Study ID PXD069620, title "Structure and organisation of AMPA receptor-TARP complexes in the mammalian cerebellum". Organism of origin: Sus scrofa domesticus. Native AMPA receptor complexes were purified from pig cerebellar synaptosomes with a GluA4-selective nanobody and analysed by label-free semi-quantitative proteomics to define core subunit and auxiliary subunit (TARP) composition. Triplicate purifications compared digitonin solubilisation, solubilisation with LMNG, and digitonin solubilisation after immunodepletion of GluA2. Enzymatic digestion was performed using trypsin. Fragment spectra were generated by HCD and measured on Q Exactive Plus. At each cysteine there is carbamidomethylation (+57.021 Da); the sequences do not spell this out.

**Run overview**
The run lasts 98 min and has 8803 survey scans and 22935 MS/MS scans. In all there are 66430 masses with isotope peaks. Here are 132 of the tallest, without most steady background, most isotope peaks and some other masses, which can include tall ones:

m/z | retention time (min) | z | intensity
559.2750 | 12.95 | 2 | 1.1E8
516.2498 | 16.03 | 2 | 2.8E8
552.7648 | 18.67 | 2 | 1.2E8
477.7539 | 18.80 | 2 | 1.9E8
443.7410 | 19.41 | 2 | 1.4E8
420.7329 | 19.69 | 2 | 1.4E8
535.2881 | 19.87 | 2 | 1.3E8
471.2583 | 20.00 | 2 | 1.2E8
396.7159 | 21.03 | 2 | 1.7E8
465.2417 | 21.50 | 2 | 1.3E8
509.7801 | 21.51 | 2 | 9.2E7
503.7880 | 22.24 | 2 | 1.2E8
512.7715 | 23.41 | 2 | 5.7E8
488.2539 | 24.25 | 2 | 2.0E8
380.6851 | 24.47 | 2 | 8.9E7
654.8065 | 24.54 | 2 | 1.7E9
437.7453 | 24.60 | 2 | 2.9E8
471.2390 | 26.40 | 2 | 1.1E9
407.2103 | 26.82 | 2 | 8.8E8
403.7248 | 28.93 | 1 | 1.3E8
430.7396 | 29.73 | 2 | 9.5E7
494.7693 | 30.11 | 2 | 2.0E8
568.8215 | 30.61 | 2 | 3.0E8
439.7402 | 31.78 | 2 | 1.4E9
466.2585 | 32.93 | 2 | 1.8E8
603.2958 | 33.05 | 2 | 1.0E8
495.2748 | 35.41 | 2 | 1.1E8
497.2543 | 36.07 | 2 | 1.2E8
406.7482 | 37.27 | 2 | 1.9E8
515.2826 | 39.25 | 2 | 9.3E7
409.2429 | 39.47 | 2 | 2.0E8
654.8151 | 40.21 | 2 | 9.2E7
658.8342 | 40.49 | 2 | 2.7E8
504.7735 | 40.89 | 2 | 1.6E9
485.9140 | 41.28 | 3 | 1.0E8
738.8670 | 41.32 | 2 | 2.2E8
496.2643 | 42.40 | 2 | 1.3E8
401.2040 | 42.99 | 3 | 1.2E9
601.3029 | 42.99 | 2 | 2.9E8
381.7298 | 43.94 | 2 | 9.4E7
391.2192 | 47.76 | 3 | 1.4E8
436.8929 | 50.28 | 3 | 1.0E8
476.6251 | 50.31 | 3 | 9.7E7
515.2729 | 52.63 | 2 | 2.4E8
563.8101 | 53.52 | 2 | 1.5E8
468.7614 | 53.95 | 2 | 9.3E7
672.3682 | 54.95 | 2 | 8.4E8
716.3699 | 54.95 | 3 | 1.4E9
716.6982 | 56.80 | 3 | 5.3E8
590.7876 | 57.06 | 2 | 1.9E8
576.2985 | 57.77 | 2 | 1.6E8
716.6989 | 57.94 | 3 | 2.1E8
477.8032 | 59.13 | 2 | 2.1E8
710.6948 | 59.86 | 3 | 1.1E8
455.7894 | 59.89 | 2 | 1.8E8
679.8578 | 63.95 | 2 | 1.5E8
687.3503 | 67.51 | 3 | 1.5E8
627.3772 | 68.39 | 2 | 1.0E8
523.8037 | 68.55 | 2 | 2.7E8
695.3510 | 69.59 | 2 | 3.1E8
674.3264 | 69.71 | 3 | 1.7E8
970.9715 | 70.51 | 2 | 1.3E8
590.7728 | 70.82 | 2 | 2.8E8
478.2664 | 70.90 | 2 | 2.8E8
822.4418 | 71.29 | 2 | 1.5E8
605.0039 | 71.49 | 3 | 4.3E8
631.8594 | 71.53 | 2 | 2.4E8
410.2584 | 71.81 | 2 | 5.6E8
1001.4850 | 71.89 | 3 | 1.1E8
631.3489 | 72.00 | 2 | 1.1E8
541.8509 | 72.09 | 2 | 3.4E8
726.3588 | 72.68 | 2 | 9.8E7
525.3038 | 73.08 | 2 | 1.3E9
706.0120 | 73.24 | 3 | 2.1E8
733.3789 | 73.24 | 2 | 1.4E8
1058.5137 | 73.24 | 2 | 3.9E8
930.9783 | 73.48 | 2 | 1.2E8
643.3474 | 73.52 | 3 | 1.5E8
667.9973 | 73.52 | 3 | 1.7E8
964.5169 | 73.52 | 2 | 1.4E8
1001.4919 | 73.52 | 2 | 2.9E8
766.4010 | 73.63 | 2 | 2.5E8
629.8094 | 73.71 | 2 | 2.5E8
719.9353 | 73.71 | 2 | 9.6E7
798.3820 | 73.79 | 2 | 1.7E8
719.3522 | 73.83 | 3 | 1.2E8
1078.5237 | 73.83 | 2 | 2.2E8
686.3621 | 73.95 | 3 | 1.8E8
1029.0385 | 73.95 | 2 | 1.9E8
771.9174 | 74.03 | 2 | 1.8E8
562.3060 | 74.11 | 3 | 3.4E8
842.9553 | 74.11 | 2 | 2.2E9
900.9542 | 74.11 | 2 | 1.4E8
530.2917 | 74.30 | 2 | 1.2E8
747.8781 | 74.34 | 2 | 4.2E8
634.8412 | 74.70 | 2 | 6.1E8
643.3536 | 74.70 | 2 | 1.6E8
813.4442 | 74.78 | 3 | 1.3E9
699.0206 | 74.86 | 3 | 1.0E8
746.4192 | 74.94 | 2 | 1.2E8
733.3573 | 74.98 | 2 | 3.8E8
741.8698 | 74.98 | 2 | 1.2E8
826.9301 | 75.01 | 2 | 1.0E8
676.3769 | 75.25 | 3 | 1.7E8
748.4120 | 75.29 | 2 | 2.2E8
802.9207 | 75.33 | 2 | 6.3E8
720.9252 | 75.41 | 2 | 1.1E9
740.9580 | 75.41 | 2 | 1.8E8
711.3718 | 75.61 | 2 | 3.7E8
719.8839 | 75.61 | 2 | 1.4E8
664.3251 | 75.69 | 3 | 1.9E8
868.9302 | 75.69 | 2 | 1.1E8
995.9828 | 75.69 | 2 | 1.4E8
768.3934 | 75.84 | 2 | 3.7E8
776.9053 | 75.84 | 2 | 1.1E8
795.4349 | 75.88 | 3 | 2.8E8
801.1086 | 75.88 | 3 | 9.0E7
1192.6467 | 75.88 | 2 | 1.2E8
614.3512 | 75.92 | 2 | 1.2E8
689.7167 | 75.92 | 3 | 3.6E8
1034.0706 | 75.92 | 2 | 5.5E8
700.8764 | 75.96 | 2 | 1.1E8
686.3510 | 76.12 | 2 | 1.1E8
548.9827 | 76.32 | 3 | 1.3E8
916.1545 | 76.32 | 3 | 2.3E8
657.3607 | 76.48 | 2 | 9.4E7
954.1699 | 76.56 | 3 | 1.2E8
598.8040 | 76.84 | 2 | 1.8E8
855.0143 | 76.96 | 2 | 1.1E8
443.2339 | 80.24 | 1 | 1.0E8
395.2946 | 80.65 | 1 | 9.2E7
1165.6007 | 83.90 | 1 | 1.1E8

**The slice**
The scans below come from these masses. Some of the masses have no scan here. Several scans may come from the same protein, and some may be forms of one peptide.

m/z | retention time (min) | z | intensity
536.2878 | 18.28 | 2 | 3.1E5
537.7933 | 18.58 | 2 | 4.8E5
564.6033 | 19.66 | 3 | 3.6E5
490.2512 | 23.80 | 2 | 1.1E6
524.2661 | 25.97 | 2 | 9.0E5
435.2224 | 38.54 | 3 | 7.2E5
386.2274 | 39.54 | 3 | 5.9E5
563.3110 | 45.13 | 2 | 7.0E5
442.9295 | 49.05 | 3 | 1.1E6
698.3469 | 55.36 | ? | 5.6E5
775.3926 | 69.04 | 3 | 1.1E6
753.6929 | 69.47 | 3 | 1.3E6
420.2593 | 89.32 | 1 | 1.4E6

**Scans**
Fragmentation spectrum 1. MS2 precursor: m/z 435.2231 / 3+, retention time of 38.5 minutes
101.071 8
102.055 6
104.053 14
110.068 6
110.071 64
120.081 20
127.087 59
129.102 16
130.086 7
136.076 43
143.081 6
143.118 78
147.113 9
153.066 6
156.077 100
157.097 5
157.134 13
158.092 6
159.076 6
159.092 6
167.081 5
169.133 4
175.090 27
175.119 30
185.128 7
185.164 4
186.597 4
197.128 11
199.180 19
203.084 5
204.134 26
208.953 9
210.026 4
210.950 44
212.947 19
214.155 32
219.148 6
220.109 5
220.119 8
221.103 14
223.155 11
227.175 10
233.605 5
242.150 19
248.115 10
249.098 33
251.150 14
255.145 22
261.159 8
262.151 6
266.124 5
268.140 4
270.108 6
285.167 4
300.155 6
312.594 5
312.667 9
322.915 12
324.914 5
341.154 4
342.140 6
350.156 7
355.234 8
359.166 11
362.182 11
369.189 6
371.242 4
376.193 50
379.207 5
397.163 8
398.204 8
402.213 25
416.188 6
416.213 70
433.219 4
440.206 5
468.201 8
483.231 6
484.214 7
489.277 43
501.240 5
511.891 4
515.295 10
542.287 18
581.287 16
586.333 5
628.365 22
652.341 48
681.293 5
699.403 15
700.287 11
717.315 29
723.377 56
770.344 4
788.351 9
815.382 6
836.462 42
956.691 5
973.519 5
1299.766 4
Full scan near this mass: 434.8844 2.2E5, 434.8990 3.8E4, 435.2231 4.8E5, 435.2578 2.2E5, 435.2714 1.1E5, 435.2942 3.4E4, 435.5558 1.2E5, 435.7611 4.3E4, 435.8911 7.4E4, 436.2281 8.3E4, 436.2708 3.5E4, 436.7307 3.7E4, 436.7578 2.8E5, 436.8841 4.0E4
What each peak is:
- 175.119: y1 +R
- 262.151: y2 +S
- 376.193: y3 +N
- 489.277: y4 +L
- 652.341: y5 +Y
- 723.377: y6 +A
- 836.462: y7 +I
- 973.519: y8 +H
- 203.084: b2 +AM
- 468.201: b4 +QH
- 581.287: b5 +I
- 815.382: b7 +AY
- 158.092: y1-NH3
- 359.166: y3-NH3
- 542.287: y9-H2O^2
- 175.090: a2
- 440.206: a4
- 379.207: internal QHI
- 397.163: internal MQH
- 101.071: Imm-Q
- 104.053: Imm-M
- 110.071: Imm-H
- 136.076: Imm-Y
Leading candidate: AMQHIAYLNSR, 0.99

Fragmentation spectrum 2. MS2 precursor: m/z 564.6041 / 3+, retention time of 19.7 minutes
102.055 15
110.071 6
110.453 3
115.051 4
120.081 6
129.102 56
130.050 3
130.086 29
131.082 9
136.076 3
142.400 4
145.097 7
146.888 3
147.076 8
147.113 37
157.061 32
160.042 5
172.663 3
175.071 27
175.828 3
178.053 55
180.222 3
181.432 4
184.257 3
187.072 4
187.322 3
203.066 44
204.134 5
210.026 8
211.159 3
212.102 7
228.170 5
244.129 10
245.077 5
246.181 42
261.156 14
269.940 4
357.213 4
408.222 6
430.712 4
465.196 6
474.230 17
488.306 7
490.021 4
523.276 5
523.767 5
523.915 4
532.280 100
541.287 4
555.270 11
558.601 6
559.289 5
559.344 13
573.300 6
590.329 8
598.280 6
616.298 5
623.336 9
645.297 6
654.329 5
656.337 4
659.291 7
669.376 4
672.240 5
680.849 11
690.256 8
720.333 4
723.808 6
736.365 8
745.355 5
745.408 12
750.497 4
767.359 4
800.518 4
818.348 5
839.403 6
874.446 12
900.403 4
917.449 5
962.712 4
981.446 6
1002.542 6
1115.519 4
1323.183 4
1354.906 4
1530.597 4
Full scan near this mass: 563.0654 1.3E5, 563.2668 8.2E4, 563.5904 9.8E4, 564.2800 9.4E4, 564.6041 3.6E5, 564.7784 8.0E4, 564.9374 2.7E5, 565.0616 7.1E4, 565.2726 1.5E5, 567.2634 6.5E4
What each peak is:
- 147.113: y1 +K
- 246.181: y2 +V
- 488.306: y4 +LE
- 559.344: y5 +A
- 745.408: y7 +GE
- 874.446: y8 +E
- 1002.542: y9 +K
- 559.289: y10^2 +D
- 623.336: y11^2 +K
- 680.849: y12^2 +D
- 203.066: b2 +SD
- 690.256: b6
- 818.348: b7 +K
- 659.291: b12^2
- 723.808: b13^2 +E
- 129.102: y1-H2O
- 130.086: y1-NH3
- 228.170: y2-H2O
- 357.213: y3-H2O
- 736.365: y13-H2O^2
- 672.240: b6-H2O
- 465.196: b8-H2O^2
- 175.071: a2
- 558.601: precursor-H2O^3
- 102.055: Imm-E
Leading candidate: SDEDKDKEGEALEVK, 0.99

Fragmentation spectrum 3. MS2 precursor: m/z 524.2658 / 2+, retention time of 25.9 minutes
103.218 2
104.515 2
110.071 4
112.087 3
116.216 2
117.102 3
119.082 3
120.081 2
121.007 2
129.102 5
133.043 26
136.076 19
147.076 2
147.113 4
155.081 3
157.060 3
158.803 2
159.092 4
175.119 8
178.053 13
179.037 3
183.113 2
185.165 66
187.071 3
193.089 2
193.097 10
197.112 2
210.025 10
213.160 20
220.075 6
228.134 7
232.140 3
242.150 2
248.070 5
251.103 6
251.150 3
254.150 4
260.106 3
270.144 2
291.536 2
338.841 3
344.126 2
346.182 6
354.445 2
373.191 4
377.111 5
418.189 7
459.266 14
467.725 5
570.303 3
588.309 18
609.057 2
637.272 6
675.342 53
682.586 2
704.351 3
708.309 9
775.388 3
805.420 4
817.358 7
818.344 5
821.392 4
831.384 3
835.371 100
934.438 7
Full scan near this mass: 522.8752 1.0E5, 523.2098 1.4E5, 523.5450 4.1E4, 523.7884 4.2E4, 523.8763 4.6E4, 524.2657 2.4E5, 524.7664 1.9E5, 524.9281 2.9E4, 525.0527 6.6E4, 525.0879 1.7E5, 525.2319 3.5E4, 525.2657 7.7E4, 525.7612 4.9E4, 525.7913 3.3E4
What each peak is:
- 175.119: y1 +R
- 232.140: y2 +G
- 346.182: y3 +N
- 459.266: y4 +L
- 588.309: y5 +E
- 675.342: y6 +S
- 835.371: y7 +C
- 418.189: y7^2
- 934.438: y8 +V
- 467.725: y8^2
- 213.160: b2 +LV
- 373.191: b3 +C
- 570.303: y5-H2O
- 817.358: y7-H2O
- 818.344: y7-NH3
- 185.165: a2
- 220.075: internal CS-CO
- 228.134: internal LN
- 248.070: internal CS
- 260.106: internal VC
- 377.111: internal CSE
- 112.087: Imm-R-NH3
- 133.043: Imm-C(cam)
Leading candidate: LVCSELNGR, 0.99

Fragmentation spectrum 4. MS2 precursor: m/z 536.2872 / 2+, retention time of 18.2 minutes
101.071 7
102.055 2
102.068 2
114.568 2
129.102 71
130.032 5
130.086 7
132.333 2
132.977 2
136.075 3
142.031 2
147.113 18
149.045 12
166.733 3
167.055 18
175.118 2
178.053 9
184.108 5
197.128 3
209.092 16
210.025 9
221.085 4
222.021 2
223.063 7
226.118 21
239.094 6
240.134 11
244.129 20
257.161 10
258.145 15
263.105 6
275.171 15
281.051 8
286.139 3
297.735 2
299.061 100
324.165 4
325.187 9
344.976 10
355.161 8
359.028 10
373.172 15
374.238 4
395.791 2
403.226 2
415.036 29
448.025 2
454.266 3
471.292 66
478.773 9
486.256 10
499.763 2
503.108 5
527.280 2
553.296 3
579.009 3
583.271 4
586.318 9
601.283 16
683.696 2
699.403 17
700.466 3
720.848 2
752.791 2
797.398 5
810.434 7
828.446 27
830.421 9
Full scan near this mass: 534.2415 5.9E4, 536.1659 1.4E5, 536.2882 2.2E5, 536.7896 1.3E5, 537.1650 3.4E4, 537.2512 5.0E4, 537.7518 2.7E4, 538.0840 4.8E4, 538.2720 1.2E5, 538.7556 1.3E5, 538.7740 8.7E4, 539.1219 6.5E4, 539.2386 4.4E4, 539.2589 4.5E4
What each peak is:
- 147.113: y1 +K
- 275.171: y2 +Q
- 374.238: y3 +V
- 471.292: y4 +P
- 586.318: y5 +D
- 699.403: y6 +L
- 828.446: y7 +E
- 478.773: y8^2 +K
- 244.129: b2 +N[Deamidated]K
- 373.172: b3 +E
- 486.256: b4 +L
- 601.283: b5 +D
- 797.398: b7 +PV
- 129.102: y1-H2O
- 130.086: y1-NH3
- 257.161: y2-H2O
- 258.145: y2-NH3
- 454.266: y4-NH3
- 810.434: y7-H2O
- 226.118: b2-H2O
- 355.161: b3-H2O
- 583.271: b5-H2O
- 527.280: precursor-H2O^2
- 197.128: internal PV
- 325.187: internal PVQ
- 101.071: Imm-Q
- 102.055: Imm-E
Leading candidate: N[Deamidated]KELDPVQK, 0.99

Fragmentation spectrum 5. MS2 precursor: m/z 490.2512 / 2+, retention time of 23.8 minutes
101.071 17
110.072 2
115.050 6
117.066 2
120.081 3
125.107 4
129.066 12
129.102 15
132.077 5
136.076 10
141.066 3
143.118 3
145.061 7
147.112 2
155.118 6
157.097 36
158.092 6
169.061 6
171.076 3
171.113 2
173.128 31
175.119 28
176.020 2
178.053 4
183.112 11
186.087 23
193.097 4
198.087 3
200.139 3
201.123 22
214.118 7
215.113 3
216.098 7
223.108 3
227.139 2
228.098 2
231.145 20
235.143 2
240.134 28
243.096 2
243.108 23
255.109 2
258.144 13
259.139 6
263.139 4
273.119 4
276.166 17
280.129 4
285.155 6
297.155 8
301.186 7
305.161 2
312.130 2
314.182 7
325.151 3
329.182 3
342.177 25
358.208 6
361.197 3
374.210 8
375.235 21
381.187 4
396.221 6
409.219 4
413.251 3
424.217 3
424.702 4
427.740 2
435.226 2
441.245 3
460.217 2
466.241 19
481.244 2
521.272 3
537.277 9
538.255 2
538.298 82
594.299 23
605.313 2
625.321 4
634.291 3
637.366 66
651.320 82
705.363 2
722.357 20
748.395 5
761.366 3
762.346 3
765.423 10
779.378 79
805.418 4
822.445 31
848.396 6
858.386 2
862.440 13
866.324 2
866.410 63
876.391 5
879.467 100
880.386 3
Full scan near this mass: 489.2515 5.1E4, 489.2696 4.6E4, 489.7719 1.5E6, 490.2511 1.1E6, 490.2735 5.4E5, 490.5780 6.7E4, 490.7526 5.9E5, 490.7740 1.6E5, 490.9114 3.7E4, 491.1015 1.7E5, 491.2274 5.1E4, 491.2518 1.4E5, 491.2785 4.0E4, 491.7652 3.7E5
What each peak is:
- 175.119: y1 +R
- 409.219: y3 +SF
- 466.241: y4 +G
- 537.277: y5 +A
- 594.299: y6 +G
- 651.320: y7 +G
- 722.357: y8 +A
- 779.378: y9 +G
- 866.410: y10 +S
- 201.123: b2 +LS
- 258.144: b3 +G
- 329.182: b4 +A
- 158.092: y1-NH3
- 305.161: y2-NH3
- 634.291: y7-NH3
- 761.366: y9-H2O
- 762.346: y9-NH3
- 381.187: y9-H2O^2
- 848.396: y10-H2O
- 424.702: y10-H2O^2
- 183.112: b2-H2O
- 240.134: b3-H2O
- 173.128: a2
- 301.186: a4
- 481.244: precursor-H2O^2
- 186.087: internal GAG
- 198.087: internal SGA-H2O
- 216.098: internal SGA
- 243.108: internal GAGG
- 273.119: internal SGAG
- 120.081: Imm-F
Leading candidate: LSGAGGAGSFR, 0.99

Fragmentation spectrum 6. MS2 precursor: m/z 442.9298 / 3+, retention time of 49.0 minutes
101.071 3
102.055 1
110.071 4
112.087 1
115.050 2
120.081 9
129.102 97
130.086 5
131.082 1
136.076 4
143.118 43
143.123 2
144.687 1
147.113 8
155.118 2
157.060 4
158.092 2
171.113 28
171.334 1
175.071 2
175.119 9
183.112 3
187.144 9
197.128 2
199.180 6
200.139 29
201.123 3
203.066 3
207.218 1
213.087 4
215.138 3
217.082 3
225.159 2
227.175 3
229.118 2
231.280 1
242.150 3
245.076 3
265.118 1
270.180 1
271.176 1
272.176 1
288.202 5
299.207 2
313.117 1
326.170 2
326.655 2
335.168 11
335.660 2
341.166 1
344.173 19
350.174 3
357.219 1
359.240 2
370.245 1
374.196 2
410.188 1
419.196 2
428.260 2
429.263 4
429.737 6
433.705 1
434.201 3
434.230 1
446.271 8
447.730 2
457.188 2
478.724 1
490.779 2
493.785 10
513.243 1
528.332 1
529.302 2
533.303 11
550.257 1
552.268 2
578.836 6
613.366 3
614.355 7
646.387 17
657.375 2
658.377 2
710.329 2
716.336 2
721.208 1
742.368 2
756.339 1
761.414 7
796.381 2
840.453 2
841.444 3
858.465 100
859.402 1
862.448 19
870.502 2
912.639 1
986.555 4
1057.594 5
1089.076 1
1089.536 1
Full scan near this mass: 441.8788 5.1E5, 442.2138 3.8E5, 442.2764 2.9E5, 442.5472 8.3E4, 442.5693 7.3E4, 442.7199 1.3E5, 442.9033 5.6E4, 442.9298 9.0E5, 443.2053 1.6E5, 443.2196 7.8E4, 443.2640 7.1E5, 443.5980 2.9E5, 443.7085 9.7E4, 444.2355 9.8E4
What each peak is:
- 175.119: y1 +R
- 288.202: y2 +L
- 359.240: y3 +A
- 446.271: y4 +S
- 533.303: y5 +S
- 646.387: y6 +L
- 761.414: y7 +D
- 858.465: y8 +P
- 429.737: y8^2
- 986.555: y9 +K
- 493.785: y9^2
- 1057.594: y10 +A
- 529.302: y10^2
- 578.836: y11^2 +V
- 614.355: y12^2 +A
- 171.113: b2 +VA
- 270.180: b3 +V
- 158.092: y1-NH3
- 271.176: y2-NH3
- 428.260: y4-H2O
- 840.453: y8-H2O
- 841.444: y8-NH3
- 143.118: a2
- 157.060: internal SS-H2O
- 175.071: internal SS
- 183.112: internal LS-H2O
- 200.139: internal AK
- 201.123: internal LS
- 213.087: internal PD
- 229.118: internal DL
- 242.150: internal AVA
- 299.207: internal VAK
- 326.170: internal PDL
- 370.245: internal AVAK
- 112.087: Imm-R-NH3
Leading candidate: VAVAKPDLSSALR, 0.99

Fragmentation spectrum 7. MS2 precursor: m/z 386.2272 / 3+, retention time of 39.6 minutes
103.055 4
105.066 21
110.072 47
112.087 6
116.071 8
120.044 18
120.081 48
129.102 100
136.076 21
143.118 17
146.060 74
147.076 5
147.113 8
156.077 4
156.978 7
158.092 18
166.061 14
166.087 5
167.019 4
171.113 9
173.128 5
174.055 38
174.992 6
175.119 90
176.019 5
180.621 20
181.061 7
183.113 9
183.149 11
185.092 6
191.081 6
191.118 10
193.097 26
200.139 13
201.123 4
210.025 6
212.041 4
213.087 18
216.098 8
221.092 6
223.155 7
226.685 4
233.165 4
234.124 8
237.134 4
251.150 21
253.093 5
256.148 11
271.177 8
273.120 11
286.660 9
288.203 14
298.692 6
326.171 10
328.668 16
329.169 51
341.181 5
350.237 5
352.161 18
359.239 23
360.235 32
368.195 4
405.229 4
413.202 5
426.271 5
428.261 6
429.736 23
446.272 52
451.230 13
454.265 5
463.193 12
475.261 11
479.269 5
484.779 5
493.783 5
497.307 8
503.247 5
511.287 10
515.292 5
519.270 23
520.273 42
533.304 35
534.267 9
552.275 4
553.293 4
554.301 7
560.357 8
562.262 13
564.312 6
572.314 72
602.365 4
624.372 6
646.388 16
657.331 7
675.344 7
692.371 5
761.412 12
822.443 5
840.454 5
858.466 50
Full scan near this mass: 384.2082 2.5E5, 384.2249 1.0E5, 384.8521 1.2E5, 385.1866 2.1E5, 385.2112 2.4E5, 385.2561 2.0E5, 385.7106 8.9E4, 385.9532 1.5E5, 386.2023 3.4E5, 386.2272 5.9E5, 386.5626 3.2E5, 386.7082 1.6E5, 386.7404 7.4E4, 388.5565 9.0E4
Relative to scan 6, this peptide measures about 170.11 Da lighter. Shared peaks include scan 6's y3, y4, y5, y6, y7, y8, y8^2 and y9^2.
What each peak is:
- 175.119: y1 +R
- 288.203: y2 +L
- 359.239: y3 +A
- 446.272: y4 +S
- 533.304: y5 +S
- 646.388: y6 +L
- 761.412: y7 +D
- 858.466: y8 +P
- 429.736: y8^2
- 493.783: y9^2 +K
- 171.113: b2 +VA
- 511.287: b5 +KPD
- 256.148: b5^2
- 624.372: b6 +L
- 158.092: y1-NH3
- 271.177: y2-NH3
- 428.261: y4-H2O
- 515.292: y5-H2O
- 840.454: y8-H2O
- 484.779: y9-H2O^2
- 143.118: a2
- 326.171: internal PDL
- 341.181: internal KPD
- 413.202: internal PDLS
- 454.265: internal KPDL
- 112.087: Imm-R-NH3
Leading candidate: VAKPDLSSALR, 0.99

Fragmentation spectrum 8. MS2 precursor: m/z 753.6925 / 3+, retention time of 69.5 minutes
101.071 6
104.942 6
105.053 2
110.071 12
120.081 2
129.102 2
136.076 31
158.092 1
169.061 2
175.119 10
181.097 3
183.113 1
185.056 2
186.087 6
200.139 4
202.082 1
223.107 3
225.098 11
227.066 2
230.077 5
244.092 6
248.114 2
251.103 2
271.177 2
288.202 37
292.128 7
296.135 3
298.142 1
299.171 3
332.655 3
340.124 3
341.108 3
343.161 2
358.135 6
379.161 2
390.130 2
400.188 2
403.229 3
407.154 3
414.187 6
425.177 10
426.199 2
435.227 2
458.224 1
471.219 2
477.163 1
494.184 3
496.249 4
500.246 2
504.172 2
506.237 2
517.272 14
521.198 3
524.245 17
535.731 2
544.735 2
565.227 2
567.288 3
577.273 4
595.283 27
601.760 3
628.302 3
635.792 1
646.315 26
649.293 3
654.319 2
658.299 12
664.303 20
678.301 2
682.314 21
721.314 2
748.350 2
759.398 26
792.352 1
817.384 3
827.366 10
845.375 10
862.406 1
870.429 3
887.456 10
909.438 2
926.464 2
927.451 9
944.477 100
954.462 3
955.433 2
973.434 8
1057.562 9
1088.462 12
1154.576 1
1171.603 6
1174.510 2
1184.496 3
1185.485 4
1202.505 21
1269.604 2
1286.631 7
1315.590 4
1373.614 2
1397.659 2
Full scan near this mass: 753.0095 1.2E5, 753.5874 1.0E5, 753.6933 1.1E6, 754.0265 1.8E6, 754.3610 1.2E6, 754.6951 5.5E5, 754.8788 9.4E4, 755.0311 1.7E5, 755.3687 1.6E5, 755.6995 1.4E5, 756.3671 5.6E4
What each peak is:
- 175.119: y1 +R
- 288.202: y2 +L
- 403.229: y3 +D
- 517.272: y4 +N
- 646.315: y5 +E
- 759.398: y6 +L
- 887.456: y7 +Q
- 944.477: y8 +G
- 1057.562: y9 +I
- 1171.603: y10 +N
- 1286.631: y11 +D
- 225.098: b2 +HS
- 296.135: b3 +A
- 425.177: b4 +E
- 524.245: b5 +V
- 595.283: b6 +A
- 298.142: b6^2
- 682.314: b7 +S
- 845.375: b8 +Y
- 973.434: b9 +Q
- 1088.462: b10 +D
- 544.735: b10^2
- 1202.505: b11 +N
- 601.760: b11^2
- 1315.590: b12 +I
- 658.299: b12^2
- 158.092: y1-NH3
- 271.177: y2-NH3
- 500.246: y4-NH3
- 628.302: y5-H2O
- 870.429: y7-NH3
- 435.227: y7-H2O^2
- 926.464: y8-H2O
- 927.451: y8-NH3
- 1154.576: y10-NH3
- 1269.604: y11-NH3
- 1397.659: y12-NH3
- 909.438: y16-NH3^2
- 506.237: b5-H2O
- 577.273: b6-H2O
- 664.303: b7-H2O
- 332.655: b7-H2O^2
- 827.366: b8-H2O
- 414.187: b8-H2O^2
- 955.433: b9-H2O
- 535.731: b10-H2O^2
- 1184.496: b11-H2O
- 1185.485: b11-NH3
- 649.293: b12-H2O^2
- 678.301: b13-NH3^2
- 496.249: a5
- 567.288: a6
- 654.319: a7
- 817.384: a8
- 1174.510: a11
- 186.087: internal GQ
- 202.082: internal DN-CO
- 223.107: internal SY-CO
- 230.077: internal DN
- 244.092: internal QD
- 251.103: internal SY
- 292.128: internal YQ
- 299.171: internal IGQ
- 343.161: internal DNI
- 358.135: internal QDN
- 379.161: internal SYQ
- 407.154: internal YQD
- 471.219: internal QDNI
- 494.184: internal SYQD
- 521.198: internal YQDN
- 101.071: Imm-Q
- 110.071: Imm-H
- 136.076: Imm-Y
Leading candidate: HSAEVASYQDNIGQLENDLR, 0.99

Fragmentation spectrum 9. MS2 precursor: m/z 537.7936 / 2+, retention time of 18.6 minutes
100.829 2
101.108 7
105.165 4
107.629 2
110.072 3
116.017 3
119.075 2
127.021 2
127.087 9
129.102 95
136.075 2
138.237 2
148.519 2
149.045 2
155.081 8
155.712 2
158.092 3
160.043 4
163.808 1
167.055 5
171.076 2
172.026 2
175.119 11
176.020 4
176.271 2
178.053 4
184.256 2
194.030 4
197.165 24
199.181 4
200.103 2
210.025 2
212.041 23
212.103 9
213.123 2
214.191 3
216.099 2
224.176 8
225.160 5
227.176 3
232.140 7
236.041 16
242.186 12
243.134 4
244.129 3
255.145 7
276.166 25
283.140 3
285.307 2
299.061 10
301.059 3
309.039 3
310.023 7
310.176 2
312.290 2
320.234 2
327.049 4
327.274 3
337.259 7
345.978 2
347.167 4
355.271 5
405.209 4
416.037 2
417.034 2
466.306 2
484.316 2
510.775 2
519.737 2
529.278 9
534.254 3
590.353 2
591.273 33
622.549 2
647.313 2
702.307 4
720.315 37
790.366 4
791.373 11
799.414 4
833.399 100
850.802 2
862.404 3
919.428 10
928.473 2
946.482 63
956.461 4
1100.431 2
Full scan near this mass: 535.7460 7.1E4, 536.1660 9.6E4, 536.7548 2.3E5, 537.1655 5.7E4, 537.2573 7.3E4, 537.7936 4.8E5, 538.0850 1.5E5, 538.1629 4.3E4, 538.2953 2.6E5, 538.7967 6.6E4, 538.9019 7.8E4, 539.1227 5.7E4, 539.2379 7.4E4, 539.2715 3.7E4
What each peak is:
- 175.119: y1 +R
- 276.166: y2 +T
- 405.209: y3 +E
- 534.254: y4 +E
- 591.273: y5 +G
- 720.315: y6 +E
- 833.399: y7 +L
- 946.482: y8 +L
- 242.186: b2 +KL
- 355.271: b3 +L
- 484.316: b4 +E
- 799.414: b7 +GEE
- 158.092: y1-NH3
- 702.307: y6-H2O
- 928.473: y8-H2O
- 224.176: b2-H2O
- 225.160: b2-NH3
- 337.259: b3-H2O
- 466.306: b4-H2O
- 101.108: a1
- 214.191: a2
- 327.274: a3
- 529.278: precursor-NH3^2
- 199.181: internal LL-CO
- 227.176: internal LL
- 243.134: internal LE
Leading candidate: KLLEGEETR, 0.99
Looks chimeric with: GPGAGSALDDGR, charge 2, m/z 536.75; its peaks: b2 155.081, b3 212.103, y2 232.140, b4 283.140, y3 347.167, y8 790.366

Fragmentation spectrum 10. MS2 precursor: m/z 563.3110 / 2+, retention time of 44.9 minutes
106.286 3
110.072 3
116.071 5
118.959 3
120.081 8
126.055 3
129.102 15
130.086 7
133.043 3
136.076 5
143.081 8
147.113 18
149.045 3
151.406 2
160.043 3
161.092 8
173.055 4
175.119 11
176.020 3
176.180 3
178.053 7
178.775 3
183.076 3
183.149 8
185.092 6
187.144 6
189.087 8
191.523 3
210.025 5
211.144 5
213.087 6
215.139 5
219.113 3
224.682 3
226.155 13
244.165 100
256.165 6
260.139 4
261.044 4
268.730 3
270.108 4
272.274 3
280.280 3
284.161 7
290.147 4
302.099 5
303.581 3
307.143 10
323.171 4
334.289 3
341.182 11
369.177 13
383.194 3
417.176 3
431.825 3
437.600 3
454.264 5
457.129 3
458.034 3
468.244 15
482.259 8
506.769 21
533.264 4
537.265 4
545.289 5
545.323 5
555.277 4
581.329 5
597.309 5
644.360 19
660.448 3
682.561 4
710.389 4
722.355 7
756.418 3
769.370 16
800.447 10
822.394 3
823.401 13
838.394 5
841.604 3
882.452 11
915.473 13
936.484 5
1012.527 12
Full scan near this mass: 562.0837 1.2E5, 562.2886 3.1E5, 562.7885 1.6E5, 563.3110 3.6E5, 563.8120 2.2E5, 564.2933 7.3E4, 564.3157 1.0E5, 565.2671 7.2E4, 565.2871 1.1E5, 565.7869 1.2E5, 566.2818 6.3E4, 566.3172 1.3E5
What each peak is:
- 147.113: y1 +K
- 244.165: y2 +P
- 545.289: y5 +SVD
- 644.360: y6 +V
- 800.447: y8 +GV
- 915.473: y9 +D
- 1012.527: y10 +P
- 506.769: y10^2
- 211.144: b2 +IP
- 383.194: b4 +DG
- 482.259: b5 +V
- 581.329: b6 +V
- 882.452: b9 +SVD
- 129.102: y1-H2O
- 130.086: y1-NH3
- 226.155: y2-H2O
- 341.182: y3-H2O
- 183.149: a2
- 454.264: a5
- 173.055: internal DG
- 185.092: internal PD-CO
- 213.087: internal PD
- 256.165: internal GVV
- 270.108: internal PDG
- 369.177: internal PDGV
- 468.244: internal PDGVV
- 555.277: internal PDGVVS
Leading candidate: IPDGVVSVDPK, 0.99

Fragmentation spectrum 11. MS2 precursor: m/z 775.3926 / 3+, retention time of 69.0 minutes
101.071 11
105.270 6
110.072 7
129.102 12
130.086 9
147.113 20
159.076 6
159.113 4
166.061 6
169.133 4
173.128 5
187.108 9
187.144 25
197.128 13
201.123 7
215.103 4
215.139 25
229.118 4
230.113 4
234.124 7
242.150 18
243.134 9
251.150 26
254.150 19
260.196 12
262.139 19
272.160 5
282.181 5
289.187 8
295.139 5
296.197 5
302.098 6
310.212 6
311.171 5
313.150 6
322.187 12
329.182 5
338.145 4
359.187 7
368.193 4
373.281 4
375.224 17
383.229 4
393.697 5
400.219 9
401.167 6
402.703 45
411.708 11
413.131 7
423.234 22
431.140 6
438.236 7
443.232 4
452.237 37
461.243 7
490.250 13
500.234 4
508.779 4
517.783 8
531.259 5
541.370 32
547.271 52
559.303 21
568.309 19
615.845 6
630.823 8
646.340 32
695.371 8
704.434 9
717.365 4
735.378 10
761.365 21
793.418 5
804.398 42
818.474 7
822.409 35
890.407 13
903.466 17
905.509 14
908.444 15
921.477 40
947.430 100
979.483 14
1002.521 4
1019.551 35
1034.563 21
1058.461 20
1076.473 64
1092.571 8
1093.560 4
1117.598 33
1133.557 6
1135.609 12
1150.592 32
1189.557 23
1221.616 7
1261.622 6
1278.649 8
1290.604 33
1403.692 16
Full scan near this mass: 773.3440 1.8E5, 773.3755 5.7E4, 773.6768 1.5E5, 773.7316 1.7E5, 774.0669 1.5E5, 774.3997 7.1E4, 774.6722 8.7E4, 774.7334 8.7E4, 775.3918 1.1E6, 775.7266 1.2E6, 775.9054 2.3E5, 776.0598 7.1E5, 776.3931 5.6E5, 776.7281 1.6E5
What each peak is:
- 147.113: y1 +K
- 262.139: y2 +D
- 375.224: y3 +L
- 490.250: y4 +D
- 547.271: y5 +G
- 646.340: y6 +V
- 761.365: y7 +D
- 890.407: y8 +E
- 947.430: y9 +G
- 1076.473: y10 +E
- 1189.557: y11 +L
- 1290.604: y12 +T
- 1403.692: y13 +L
- 251.150: b2 +IH
- 322.187: b3 +A
- 423.234: b4 +T
- 735.378: b7 +PSQ
- 368.193: b7^2
- 822.409: b8 +S
- 411.708: b8^2
- 921.477: b9 +V
- 461.243: b9^2
- 1034.563: b10 +L
- 517.783: b10^2
- 1135.609: b11 +T
- 568.309: b11^2
- 129.102: y1-H2O
- 130.086: y1-NH3
- 1058.461: y10-H2O
- 717.365: b7-H2O
- 359.187: b7-H2O^2
- 804.398: b8-H2O
- 402.703: b8-H2O^2
- 903.466: b9-H2O
- 452.237: b9-H2O^2
- 508.779: b10-H2O^2
- 1117.598: b11-H2O
- 559.303: b11-H2O^2
- 615.845: b12-H2O^2
- 159.113: internal SV-CO
- 187.108: internal SV
- 187.144: internal LT-CO
- 197.128: internal LT-H2O
- 201.123: internal DL-CO
- 215.103: internal DV
- 215.139: internal LT
- 229.118: internal DL
- 243.134: internal LE
- 295.139: internal PSQ-H2O
- 302.098: internal GED
- 313.150: internal PSQ
- 401.167: internal GEDV
- 431.140: internal EGED
- 101.071: Imm-Q
- 110.072: Imm-H
Leading candidate: IHATPSQSVLTLEGEDVGDLDK, 0.99

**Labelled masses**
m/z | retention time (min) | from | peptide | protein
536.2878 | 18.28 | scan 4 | N[Deamidated]KELDPVQK | ATP5PF
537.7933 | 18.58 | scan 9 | KLLEGEETR | INA (or a close relative)
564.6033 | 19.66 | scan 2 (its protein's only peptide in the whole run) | SDEDKDKEGEALEVK | TOMM70 (rests on one peptide)
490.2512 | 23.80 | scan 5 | LSGAGGAGSFR | INA
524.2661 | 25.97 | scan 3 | LVCSELNGR | Calsyntenin-1 (A0A480SH57)
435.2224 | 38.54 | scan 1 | AMQHIAYLNSR | Calsyntenin-1 (A0A480SH57)
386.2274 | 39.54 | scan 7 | VAKPDLSSALR | INA
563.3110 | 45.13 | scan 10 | IPDGVVSVDPK | Calsyntenin-1 (A0A480SH57)
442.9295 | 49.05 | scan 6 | VAVAKPDLSSALR | INA
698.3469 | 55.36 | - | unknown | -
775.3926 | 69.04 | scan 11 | IHATPSQSVLTLEGEDVGDLDK | Calsyntenin-1 (A0A480SH57)
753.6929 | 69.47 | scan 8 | HSAEVASYQDNIGQLENDLR | INA
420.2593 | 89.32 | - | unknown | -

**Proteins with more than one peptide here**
- Scans 1, 3, 10 and 11: 4 peptides of Calsyntenin-1 (A0A480SH57). These scans cover residues 376-386, 582-614 and 795-803 of its 983 residues.
- Scans 5, 6, 7, 8 and 9: 5 peptides of Internexin neuronal intermediate filament protein alpha (INA, A0A8D1MZ90). These scans cover residues 29-39, 254-266, 347-366 and 398-406 of its 528 residues. 1 of the peptides could also come from a close relative.